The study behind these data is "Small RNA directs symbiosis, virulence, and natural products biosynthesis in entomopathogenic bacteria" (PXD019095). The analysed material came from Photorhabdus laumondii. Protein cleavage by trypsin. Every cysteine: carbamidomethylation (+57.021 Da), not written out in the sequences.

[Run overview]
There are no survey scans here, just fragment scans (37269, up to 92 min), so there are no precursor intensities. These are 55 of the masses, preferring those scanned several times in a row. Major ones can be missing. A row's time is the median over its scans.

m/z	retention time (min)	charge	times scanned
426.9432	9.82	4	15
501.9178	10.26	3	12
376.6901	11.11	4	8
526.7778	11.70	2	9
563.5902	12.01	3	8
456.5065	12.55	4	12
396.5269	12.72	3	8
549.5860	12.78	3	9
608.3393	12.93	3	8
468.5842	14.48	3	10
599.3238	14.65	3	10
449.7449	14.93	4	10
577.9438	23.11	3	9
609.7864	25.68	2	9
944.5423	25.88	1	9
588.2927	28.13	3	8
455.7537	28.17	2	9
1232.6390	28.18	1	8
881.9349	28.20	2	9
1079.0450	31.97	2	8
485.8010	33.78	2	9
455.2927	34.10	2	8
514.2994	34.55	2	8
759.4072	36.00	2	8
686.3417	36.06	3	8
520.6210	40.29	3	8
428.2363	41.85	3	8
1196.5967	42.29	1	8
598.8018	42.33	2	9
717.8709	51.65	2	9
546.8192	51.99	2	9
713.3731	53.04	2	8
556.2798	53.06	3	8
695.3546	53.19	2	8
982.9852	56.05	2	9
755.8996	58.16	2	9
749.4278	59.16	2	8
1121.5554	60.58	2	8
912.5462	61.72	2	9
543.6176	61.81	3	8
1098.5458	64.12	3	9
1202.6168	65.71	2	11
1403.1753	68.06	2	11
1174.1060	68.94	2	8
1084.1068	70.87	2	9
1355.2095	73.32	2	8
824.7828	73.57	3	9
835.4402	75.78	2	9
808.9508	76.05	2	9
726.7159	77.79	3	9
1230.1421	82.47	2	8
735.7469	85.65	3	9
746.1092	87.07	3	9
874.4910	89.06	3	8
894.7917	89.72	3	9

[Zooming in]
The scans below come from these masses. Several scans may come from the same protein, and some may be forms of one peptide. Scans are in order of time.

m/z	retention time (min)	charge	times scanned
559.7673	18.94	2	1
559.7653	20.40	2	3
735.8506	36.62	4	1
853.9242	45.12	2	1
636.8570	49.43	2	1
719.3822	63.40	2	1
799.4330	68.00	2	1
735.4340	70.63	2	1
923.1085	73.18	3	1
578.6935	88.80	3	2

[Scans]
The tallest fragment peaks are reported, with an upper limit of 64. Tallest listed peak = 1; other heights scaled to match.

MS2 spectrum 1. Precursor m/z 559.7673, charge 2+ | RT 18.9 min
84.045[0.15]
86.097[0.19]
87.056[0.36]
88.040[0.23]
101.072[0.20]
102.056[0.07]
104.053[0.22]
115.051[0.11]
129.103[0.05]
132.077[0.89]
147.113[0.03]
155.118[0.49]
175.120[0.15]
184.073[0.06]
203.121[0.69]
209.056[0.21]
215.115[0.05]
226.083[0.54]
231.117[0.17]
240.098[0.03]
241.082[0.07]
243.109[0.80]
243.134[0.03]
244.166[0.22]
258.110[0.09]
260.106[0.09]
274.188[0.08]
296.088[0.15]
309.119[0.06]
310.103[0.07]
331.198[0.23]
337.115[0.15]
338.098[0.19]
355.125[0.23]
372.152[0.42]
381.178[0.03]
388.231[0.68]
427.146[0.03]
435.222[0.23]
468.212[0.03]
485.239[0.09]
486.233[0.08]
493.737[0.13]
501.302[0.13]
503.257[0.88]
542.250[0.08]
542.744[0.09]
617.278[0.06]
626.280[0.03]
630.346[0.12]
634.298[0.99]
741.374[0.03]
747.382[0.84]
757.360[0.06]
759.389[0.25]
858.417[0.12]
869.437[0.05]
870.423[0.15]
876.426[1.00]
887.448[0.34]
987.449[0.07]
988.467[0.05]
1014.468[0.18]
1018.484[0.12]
Ion assignments: 175.120 is y_1 +R | 485.239 is y_3 +FY | 634.298 is b_5 | 468.212 is y_3-17 | 617.278 is b_5-17 | 84.045 is immonium E-18 | 87.056 is immonium N | 88.040 is immonium D | 102.056 is immonium E
Likeliest peptide: KNFEDFYR
Assignment confidence: good
Protein: Type VI secretion system baseplate subunit TssF (GPY51_17520, A0A6L9JV73)
Likely interfering peptide: VMQEEGLSPK (2+), giving 147.113 is y_1 | 231.117 is b_2 | 244.166 is y_2 | 331.198 is y_3 | 501.302 is y_5 | 630.346 is y_6 | 759.389 is y_7 | 887.448 is y_8 | 1018.484 is y_9

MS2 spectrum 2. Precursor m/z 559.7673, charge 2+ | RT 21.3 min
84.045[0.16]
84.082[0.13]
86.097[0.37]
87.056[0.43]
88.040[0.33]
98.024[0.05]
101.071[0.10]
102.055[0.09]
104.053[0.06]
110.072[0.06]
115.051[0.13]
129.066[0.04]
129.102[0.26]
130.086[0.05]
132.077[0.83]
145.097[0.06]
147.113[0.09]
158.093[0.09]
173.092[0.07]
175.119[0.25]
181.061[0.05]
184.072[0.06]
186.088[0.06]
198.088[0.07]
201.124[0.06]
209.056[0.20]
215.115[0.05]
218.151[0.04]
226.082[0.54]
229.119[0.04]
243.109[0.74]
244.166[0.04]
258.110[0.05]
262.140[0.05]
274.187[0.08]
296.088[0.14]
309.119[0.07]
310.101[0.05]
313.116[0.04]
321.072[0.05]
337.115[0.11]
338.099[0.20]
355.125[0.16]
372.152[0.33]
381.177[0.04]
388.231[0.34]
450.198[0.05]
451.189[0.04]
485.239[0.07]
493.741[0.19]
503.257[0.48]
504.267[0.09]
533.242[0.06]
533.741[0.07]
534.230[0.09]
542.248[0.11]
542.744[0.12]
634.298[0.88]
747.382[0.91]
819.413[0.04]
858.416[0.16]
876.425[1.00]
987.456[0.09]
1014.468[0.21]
The same precursor as scan 1, but 2 min later. Recurring here: that scan's b_5, y_1 and y_3.
Ion assignments: 175.119 is y_1 +R | 485.239 is y_3 +FY | 634.298 is b_5 | 158.093 is y_1-17 | 84.045 is immonium E-18 | 84.082 is immonium K-17 | 87.056 is immonium N | 88.040 is immonium D | 102.055 is immonium E
Likeliest peptide: KNFEDFYR
Assignment confidence: good
Protein: Type VI secretion system baseplate subunit TssF (GPY51_17520, A0A6L9JV73)

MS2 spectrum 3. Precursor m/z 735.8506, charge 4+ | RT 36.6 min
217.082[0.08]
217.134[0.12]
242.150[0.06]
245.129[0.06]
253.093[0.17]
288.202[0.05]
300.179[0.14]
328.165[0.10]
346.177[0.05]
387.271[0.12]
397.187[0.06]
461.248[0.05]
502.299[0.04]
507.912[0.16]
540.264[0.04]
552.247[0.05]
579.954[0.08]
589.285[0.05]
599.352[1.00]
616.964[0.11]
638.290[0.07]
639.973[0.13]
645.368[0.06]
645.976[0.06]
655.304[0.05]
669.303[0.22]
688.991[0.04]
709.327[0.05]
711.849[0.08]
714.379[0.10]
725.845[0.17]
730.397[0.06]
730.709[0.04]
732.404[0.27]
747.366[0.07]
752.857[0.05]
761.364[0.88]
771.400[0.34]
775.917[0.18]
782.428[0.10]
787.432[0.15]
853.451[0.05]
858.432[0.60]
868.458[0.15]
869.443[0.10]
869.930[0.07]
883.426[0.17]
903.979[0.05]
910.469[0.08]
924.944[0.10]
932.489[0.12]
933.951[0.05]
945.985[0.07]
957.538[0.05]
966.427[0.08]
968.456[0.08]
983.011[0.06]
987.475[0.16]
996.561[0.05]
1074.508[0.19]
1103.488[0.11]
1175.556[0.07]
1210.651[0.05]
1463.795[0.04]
Ion assignments: 288.202 is y_2 +LR | 387.271 is y_3 +V | 502.299 is y_4 +D | 599.352 is y_5 +P | 300.179 is y_5^2 | 714.379 is y_6 +D | 771.400 is y_7 +G | 858.432 is y_8 +S | 987.475 is y_9 +E | 1074.508 is y_10 +S | 1175.556 is y_11 +T | 253.093 is b_2 +HD | 638.290 is b_6 | 709.327 is b_7 +A | 966.427 is b_9 +QE | 1103.488 is b_10 +H | 552.247 is b_10^2 | 669.303 is b_12^2 +PH | 725.845 is b_13^2 +L | 761.364 is b_14^2 +A | 507.912 is b_14^3 | 540.264 is b_15^3 +P | 883.426 is b_16^2 +F | 589.285 is b_16^3 | 933.951 is b_17^2 +T | 752.857 is b_14-17^2 | 924.944 is b_17-18^2 | 968.456 is b_18-18^2 | 217.082 is int SE | 217.134 is int PF-28 | 245.129 is int PF | 328.165 is int PFT-18 | 346.177 is int PFT
Likeliest peptide: HDLSNAAQEHPHLAPFTSESGDPDVLR
Assignment confidence: firm
Protein: Type VI secretion system baseplate subunit TssF (GPY51_17520, A0A6L9JV73)

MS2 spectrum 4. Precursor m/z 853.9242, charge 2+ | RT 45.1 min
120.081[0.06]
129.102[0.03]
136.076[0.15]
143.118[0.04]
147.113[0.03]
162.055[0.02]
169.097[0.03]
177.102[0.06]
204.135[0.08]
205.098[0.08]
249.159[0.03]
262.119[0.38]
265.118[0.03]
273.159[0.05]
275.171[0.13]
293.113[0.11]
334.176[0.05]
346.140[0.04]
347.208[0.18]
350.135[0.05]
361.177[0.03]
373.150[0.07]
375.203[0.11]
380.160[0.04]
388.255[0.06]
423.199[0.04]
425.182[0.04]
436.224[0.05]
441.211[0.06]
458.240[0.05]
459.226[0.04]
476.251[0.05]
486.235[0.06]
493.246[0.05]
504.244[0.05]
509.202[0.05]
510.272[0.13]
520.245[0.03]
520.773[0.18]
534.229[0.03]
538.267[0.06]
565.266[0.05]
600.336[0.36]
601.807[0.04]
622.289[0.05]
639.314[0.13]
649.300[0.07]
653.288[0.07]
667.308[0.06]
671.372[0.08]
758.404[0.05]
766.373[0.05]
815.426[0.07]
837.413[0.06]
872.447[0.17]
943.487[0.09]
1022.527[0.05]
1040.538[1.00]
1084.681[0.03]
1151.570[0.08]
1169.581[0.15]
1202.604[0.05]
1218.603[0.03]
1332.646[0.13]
Ion assignments: 147.113 is y_1 +K | 204.135 is y_2 +G | 275.171 is y_3 +A | 388.255 is y_4 +I | 600.336 is y_6 +PD | 671.372 is y_7 +A | 758.404 is y_8 +S | 815.426 is y_9 +G | 872.447 is y_10 +G | 943.487 is y_11 +A | 1040.538 is y_12 +P | 520.773 is y_12^2 | 1169.581 is y_13 +E | 1332.646 is y_14 +Y | 205.098 is b_2 +GF | 262.119 is b_3 +G | 375.203 is b_4 +L | 538.267 is b_5 +Y | 667.308 is b_6 +E | 129.102 is y_1-18 | 1022.527 is y_12-18 | 1151.570 is y_13-18 | 649.300 is b_6-18 | 177.102 is a_2 | 347.208 is a_4 | 510.272 is a_5 | 639.314 is a_6 | 169.097 is int PA | 265.118 is int YE-28 | 293.113 is int YE | 334.176 is int GLY | 441.211 is int PAGGSA | 120.081 is immonium F | 136.076 is immonium Y
Likeliest peptide: GFGLYEPAGGSAPDIAGK
Assignment confidence: firm
Protein: 3-isopropylmalate dehydrogenase (leuB, Q7N128)

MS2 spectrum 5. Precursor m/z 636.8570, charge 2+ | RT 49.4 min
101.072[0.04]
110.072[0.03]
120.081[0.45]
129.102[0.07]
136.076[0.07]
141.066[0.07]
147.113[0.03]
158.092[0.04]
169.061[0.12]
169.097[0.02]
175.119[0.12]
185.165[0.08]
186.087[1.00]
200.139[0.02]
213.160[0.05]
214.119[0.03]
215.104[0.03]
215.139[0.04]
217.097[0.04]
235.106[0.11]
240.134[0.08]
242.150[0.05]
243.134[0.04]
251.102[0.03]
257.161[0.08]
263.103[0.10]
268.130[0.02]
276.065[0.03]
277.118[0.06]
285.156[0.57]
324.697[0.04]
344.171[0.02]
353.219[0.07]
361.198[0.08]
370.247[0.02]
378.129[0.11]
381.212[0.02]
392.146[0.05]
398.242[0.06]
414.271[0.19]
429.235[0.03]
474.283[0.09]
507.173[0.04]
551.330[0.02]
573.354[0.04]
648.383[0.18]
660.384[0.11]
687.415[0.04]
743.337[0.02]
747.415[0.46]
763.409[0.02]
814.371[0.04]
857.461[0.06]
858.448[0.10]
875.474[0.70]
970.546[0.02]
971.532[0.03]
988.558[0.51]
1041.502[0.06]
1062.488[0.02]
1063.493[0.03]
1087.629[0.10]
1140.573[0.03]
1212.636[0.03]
Ion assignments: 175.119 is y_1 +R | 361.198 is y_2 +W | 474.283 is y_3 +L | 573.354 is y_4 +V | 660.384 is y_5 +S | 747.415 is y_6 +S | 875.474 is y_7 +Q | 988.558 is y_8 +L | 1087.629 is y_9 +V | 186.087 is b_2 +AN | 285.156 is b_3 +V | 398.242 is b_4 +L | 344.171 is y_2-17 | 857.461 is y_7-18 | 858.448 is y_7-17 | 429.235 is y_7-18^2 | 970.546 is y_8-18 | 971.532 is y_8-17 | 169.061 is b_2-17 | 268.130 is b_3-17 | 381.212 is b_4-17 | 158.092 is a_2 | 257.161 is a_3 | 370.247 is a_4 | 185.165 is int VL-28 | 213.160 is int VL | 214.119 is int NV | 242.150 is int LQ | 101.072 is immonium Q
Likeliest peptide: ANVLQSSVLWR
Assignment confidence: firm
Protein: 3-isopropylmalate dehydrogenase (leuB, Q7N128)
Likely interfering peptide: FDDFEIVDYDPHPGIK (3+), giving 147.113 is y_1 | 263.103 is b_2 | 378.129 is b_3 | 414.271 is y_4 | 551.330 is y_5 | 648.383 is y_6 | 763.409 is y_7 | 1041.502 is y_9 | 1140.573 is y_10

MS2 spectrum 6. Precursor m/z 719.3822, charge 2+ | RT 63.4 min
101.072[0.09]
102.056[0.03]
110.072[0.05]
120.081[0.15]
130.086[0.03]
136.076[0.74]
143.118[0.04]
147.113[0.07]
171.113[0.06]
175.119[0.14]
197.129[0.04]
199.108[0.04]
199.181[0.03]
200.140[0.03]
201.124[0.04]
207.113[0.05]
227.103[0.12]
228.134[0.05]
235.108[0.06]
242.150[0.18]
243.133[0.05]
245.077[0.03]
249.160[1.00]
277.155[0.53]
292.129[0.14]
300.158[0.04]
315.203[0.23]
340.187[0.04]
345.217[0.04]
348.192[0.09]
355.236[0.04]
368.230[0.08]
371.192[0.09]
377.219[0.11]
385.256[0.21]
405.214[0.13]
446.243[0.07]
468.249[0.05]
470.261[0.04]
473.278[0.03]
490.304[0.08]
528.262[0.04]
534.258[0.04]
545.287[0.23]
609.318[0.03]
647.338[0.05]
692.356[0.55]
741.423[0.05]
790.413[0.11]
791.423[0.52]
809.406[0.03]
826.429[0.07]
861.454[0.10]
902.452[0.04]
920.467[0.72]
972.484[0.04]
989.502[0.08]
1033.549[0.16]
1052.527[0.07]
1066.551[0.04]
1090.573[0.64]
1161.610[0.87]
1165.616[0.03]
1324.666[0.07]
Ion assignments: 175.119 is y_1 +R | 385.256 is y_3 +PL | 545.287 is y_4 +C | 692.356 is y_5 +F | 791.423 is y_6 +V | 920.467 is y_7 +E | 1033.549 is y_8 +L | 1090.573 is y_9 +G | 1161.610 is y_10 +A | 1324.666 is y_11 +Y | 277.155 is b_2 +LY | 348.192 is b_3 +A | 405.214 is b_4 +G | 647.338 is b_6 +LE | 368.230 is y_3-17 | 528.262 is y_4-17 | 902.452 is y_7-18 | 249.160 is a_2 | 377.219 is a_4 | 143.118 is int GL-28 | 171.113 is int GL | 207.113 is int YA-28 | 235.108 is int YA | 242.150 is int AGL | 243.133 is int LE | 292.129 is int YAG | 300.158 is int GLE | 371.192 is int AGLE | 102.056 is immonium E | 120.081 is immonium F | 136.076 is immonium Y
Likeliest peptide: LYAGLEVFCPLR
Assignment confidence: firm
Protein: 3-isopropylmalate dehydrogenase (leuB, Q7N128)

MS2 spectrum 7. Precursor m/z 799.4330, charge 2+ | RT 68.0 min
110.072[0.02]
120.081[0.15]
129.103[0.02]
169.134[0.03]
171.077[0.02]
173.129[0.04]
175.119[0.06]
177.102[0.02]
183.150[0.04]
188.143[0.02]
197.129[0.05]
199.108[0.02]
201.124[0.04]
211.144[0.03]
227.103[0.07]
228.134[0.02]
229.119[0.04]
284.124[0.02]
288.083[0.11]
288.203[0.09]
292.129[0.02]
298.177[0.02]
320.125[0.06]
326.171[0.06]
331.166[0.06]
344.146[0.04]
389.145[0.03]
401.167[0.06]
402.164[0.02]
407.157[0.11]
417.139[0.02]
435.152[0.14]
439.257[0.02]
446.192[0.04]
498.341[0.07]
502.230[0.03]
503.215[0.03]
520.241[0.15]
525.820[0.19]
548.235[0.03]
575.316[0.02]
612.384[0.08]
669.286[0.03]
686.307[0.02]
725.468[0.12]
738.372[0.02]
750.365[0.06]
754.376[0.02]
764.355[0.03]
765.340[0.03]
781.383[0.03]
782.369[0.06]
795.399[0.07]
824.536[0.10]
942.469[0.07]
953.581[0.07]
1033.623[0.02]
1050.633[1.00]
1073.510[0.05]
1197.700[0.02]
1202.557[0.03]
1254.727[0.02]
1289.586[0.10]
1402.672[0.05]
Ion assignments: 175.119 is y_1 +R | 288.203 is y_2 +L | 498.341 is y_4 +PL | 612.384 is y_5 +N | 725.468 is y_6 +I | 824.536 is y_7 +V | 953.581 is y_8 +E | 1050.633 is y_9 +P | 525.820 is y_9^2 | 1197.700 is y_10 +F | 1254.727 is y_11 +G | 229.119 is b_2 +ID | 344.146 is b_3 +D | 401.167 is b_4 +G | 548.235 is b_5 +F | 201.124 is a_2 | 520.241 is a_5 | 183.150 is int PL-28 | 199.108 is int PE-28 | 211.144 is int PL | 227.103 is int PE | 228.134 is int IN | 288.083 is int DDG | 320.125 is int DGF | 326.171 is int PEV | 435.152 is int DDGF | 439.257 is int PEVI | 120.081 is immonium F | 402.164 is b_4 M+1
Likeliest peptide: IDDGFPEVINPLLR
Assignment confidence: firm
Protein: Type VI secretion system baseplate subunit TssF (GPY51_17520, A0A6L9JV73)

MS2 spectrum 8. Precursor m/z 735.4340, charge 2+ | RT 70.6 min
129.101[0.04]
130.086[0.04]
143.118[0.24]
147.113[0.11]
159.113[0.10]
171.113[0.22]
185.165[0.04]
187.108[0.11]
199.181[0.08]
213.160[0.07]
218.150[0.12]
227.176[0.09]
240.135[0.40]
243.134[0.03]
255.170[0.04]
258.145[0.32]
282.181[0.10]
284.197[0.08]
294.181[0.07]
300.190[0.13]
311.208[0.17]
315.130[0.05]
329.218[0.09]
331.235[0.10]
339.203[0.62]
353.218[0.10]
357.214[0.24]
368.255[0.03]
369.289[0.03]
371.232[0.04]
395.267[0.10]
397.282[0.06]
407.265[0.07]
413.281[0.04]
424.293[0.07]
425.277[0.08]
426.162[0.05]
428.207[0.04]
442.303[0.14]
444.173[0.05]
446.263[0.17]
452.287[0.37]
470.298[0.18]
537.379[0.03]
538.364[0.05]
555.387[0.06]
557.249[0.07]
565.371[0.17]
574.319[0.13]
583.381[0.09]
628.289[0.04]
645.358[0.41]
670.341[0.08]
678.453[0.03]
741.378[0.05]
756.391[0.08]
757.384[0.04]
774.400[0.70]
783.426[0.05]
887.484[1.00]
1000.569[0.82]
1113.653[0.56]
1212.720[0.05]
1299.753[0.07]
Ion assignments: 147.113 is y_1 +K | 218.150 is y_2 +A | 331.235 is y_3 +L | 446.263 is y_4 +D | 574.319 is y_5 +Q | 645.358 is y_6 +A | 774.400 is y_7 +E | 887.484 is y_8 +L | 1000.569 is y_9 +L | 1113.653 is y_10 +L | 1212.720 is y_11 +V | 1299.753 is y_12 +S | 171.113 is b_2 +GL | 258.145 is b_3 +S | 357.214 is b_4 +V | 470.298 is b_5 +L | 583.381 is b_6 +L | 129.101 is y_1-18 | 130.086 is y_1-17 | 756.391 is y_7-18 | 240.135 is b_3-18 | 339.203 is b_4-18 | 452.287 is b_5-18 | 565.371 is b_6-18 | 678.453 is b_7-18 | 143.118 is a_2 | 329.218 is a_4 | 442.303 is a_5 | 555.387 is a_6 | 159.113 is int SV-28 | 185.165 is int VL-28 | 187.108 is int SV | 199.181 is int LL-28 | 213.160 is int VL | 227.176 is int LL | 243.134 is int LE | 282.181 is int LSV-18 | 300.190 is int LSV | 315.130 is int AQD | 413.281 is int LSVL | 444.173 is int EAQD | 757.384 is y_7-18 M+1
Likeliest peptide: GLSVLLLEAQDLAK
Assignment confidence: firm
Protein: Glycerol-3-phosphate dehydrogenase (GPY51_18665, A0A6L9JSN5)

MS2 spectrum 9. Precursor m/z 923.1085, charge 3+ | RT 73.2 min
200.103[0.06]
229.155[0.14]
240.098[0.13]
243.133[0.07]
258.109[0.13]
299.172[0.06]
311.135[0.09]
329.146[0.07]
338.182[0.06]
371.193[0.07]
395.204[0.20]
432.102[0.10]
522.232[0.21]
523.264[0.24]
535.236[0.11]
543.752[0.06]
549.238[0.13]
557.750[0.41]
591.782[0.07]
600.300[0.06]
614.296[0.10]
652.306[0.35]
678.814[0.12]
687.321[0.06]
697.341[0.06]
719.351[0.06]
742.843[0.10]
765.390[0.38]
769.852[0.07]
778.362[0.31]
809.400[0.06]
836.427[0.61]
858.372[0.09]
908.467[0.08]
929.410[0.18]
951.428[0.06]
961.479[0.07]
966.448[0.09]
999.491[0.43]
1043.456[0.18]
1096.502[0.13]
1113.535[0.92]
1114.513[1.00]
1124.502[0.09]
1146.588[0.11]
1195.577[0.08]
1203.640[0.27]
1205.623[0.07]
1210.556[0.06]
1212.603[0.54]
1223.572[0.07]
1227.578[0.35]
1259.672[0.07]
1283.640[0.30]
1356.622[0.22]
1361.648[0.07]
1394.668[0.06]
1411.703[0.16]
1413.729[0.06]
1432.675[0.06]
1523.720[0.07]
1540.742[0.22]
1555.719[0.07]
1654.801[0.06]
Ion assignments: 338.182 is y_2 +YR | 395.204 is y_3 +G | 523.264 is y_4 +Q | 652.306 is y_5 +E | 765.390 is y_6 +L | 836.427 is y_7 +A | 999.491 is y_8 +Y | 1113.535 is y_9 +N | 1212.603 is y_10 +V | 1283.640 is y_11 +A | 1411.703 is y_12 +Q | 1540.742 is y_13 +E | 858.372 is b_8 | 929.410 is b_9 +A | 1043.456 is b_10 +N | 522.232 is b_10^2 | 557.750 is b_11^2 +A | 1227.578 is b_12 +I | 614.296 is b_12^2 | 1356.622 is b_13 +E | 678.814 is b_13^2 | 742.843 is b_14^2 +Q | 1555.719 is b_15 +A | 778.362 is b_15^2 | 966.448 is b_18^2 +VNY | 1195.577 is y_10-17 | 1394.668 is y_12-17 | 697.341 is y_12-18^2 | 1523.720 is y_13-17 | 549.238 is b_11-17^2 | 1210.556 is b_12-17 | 769.852 is b_15-17^2 | 200.103 is int QA | 240.098 is int EQ-18 | 243.133 is int IE | 258.109 is int EQ | 299.172 is int NAI | 311.135 is int EQA-18 | 329.146 is int EQA | 371.193 is int IEQ
Likeliest peptide: YSLGHNDAANAIEQAVNYALEQGYR
Assignment confidence: firm
Protein: 3-isopropylmalate dehydrogenase (leuB, Q7N128)

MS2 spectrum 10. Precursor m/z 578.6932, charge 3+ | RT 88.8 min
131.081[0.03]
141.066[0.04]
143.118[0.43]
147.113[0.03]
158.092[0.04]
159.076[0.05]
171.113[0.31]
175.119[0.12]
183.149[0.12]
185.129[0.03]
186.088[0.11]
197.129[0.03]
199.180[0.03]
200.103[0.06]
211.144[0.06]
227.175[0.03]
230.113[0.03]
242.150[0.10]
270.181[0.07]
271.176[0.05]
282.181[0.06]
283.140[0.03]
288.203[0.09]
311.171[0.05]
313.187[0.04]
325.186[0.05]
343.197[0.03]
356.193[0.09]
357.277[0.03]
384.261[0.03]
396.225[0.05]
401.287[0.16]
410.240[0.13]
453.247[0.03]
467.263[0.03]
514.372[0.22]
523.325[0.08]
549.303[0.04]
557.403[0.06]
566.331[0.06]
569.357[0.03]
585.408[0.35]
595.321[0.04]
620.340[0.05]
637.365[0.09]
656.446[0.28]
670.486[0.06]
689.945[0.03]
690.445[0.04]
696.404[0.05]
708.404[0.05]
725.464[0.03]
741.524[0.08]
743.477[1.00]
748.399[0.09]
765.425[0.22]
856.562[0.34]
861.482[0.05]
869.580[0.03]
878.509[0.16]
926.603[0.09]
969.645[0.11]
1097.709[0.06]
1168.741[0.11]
Ion assignments: 175.119 is y_1 +R | 288.203 is y_2 +L | 401.287 is y_3 +L | 514.372 is y_4 +L | 585.408 is y_5 +A | 656.446 is y_6 +A | 743.477 is y_7 +S | 856.562 is y_8 +L | 969.645 is y_9 +I | 1097.709 is y_10 +Q | 1168.741 is y_11 +A | 689.945 is y_13^2 +PI | 171.113 is b_2 +GI | 242.150 is b_3 +A | 356.193 is b_4 +N | 453.247 is b_5 +P | 566.331 is b_6 +I | 637.365 is b_7 +A | 765.425 is b_8 +Q | 878.509 is b_9 +I | 158.092 is y_1-17 | 271.176 is y_2-17 | 384.261 is y_3-17 | 725.464 is y_7-18 | 549.303 is b_6-17 | 620.340 is b_7-17 | 748.399 is b_8-17 | 861.482 is b_9-17 | 143.118 is a_2 | 131.081 is int SA-28 | 141.066 is int SA-18 | 159.076 is int SA | 183.149 is int PI-28 | 185.129 is int IA | 186.088 is int AN | 199.180 is int IL-28 | 200.103 is int AQ | 211.144 is int PI | 227.175 is int IL | 230.113 is int SAA | 282.181 is int PIA | 283.140 is int ANP | 313.187 is int IAQ | 325.186 is int NPI | 343.197 is int LSAA | 396.225 is int IANP | 410.240 is int PIAQ | 523.325 is int PIAQI | 690.445 is y_13^2 M+1
Likeliest peptide: GIANPIAQILSAALLLR
Assignment confidence: firm
Protein: 3-isopropylmalate dehydrogenase (leuB, Q7N128)

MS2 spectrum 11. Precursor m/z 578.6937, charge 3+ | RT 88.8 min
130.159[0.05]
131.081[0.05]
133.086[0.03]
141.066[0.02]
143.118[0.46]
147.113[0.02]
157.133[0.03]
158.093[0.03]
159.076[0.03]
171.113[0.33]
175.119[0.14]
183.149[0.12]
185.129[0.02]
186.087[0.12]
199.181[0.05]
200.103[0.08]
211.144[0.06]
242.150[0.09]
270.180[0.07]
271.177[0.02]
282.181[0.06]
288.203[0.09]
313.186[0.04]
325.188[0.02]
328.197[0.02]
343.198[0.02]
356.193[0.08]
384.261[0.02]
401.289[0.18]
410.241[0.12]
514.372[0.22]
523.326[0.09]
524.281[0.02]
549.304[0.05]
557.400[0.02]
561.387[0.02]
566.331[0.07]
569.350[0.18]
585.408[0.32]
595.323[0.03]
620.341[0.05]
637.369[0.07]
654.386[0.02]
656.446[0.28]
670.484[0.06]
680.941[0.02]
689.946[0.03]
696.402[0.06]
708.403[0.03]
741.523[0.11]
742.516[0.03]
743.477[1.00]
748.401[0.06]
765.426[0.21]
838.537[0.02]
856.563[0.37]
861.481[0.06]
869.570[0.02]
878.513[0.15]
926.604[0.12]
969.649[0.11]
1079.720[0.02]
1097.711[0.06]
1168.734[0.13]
The same precursor as scan 10 and at about the same time. The peaks in common include scan 10's y_5, y_6, y_7, y_8, y_9, y_10, y_11 and y_13^2.
Ion assignments: 175.119 is y_1 +R | 288.203 is y_2 +L | 401.289 is y_3 +L | 514.372 is y_4 +L | 585.408 is y_5 +A | 656.446 is y_6 +A | 743.477 is y_7 +S | 856.563 is y_8 +L | 969.649 is y_9 +I | 1097.711 is y_10 +Q | 1168.734 is y_11 +A | 689.946 is y_13^2 +PI | 171.113 is b_2 +GI | 242.150 is b_3 +A | 356.193 is b_4 +N | 566.331 is b_6 +PI | 637.369 is b_7 +A | 765.426 is b_8 +Q | 878.513 is b_9 +I | 158.093 is y_1-17 | 271.177 is y_2-17 | 384.261 is y_3-17 | 680.941 is y_13-18^2 | 549.304 is b_6-17 | 620.341 is b_7-17 | 748.401 is b_8-17 | 861.481 is b_9-17 | 143.118 is a_2 | 328.197 is a_4 | 131.081 is int SA-28 | 141.066 is int SA-18 | 157.133 is int IA-28 | 159.076 is int SA | 183.149 is int PI-28 | 185.129 is int IA | 186.087 is int AN | 200.103 is int AQ | 211.144 is int PI | 282.181 is int PIA | 313.186 is int IAQ | 325.188 is int NPI | 343.198 is int LSAA | 410.241 is int PIAQ | 523.326 is int PIAQI
Likeliest peptide: GIANPIAQILSAALLLR
Assignment confidence: firm
Protein: 3-isopropylmalate dehydrogenase (leuB, Q7N128)

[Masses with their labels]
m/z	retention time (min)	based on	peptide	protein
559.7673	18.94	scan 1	KNFEDFYR	Type VI secretion system baseplate subunit TssF (A0A6L9JV73)
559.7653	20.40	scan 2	KNFEDFYR	Type VI secretion system baseplate subunit TssF (A0A6L9JV73)
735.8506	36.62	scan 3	HDLSNAAQEHPHLAPFTSESGDPDVLR	Type VI secretion system baseplate subunit TssF (A0A6L9JV73)
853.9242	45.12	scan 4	GFGLYEPAGGSAPDIAGK	leuB
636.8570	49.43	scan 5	ANVLQSSVLWR	leuB
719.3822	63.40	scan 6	LYAGLEVFCPLR	leuB
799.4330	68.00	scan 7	IDDGFPEVINPLLR	Type VI secretion system baseplate subunit TssF (A0A6L9JV73)
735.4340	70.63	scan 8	GLSVLLLEAQDLAK	Glycerol-3-phosphate dehydrogenase (A0A6L9JSN5)
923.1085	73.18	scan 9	YSLGHNDAANAIEQAVNYALEQGYR	leuB
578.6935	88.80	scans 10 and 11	GIANPIAQILSAALLLR	leuB

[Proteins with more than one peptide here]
- Scans 1, 2, 3 and 7: 3 peptides of Type VI secretion system baseplate subunit TssF (GPY51_17520, A0A6L9JV73). These scans cover residues 2-9, 17-43 and 59-72 of its 577 residues.
- Scans 4, 5, 6, 9, 10 and 11: 5 peptides of 3-isopropylmalate dehydrogenase (leuB, Q7N128). These scans cover residues 113-124, 196-206 and 276-335 of its 363 residues.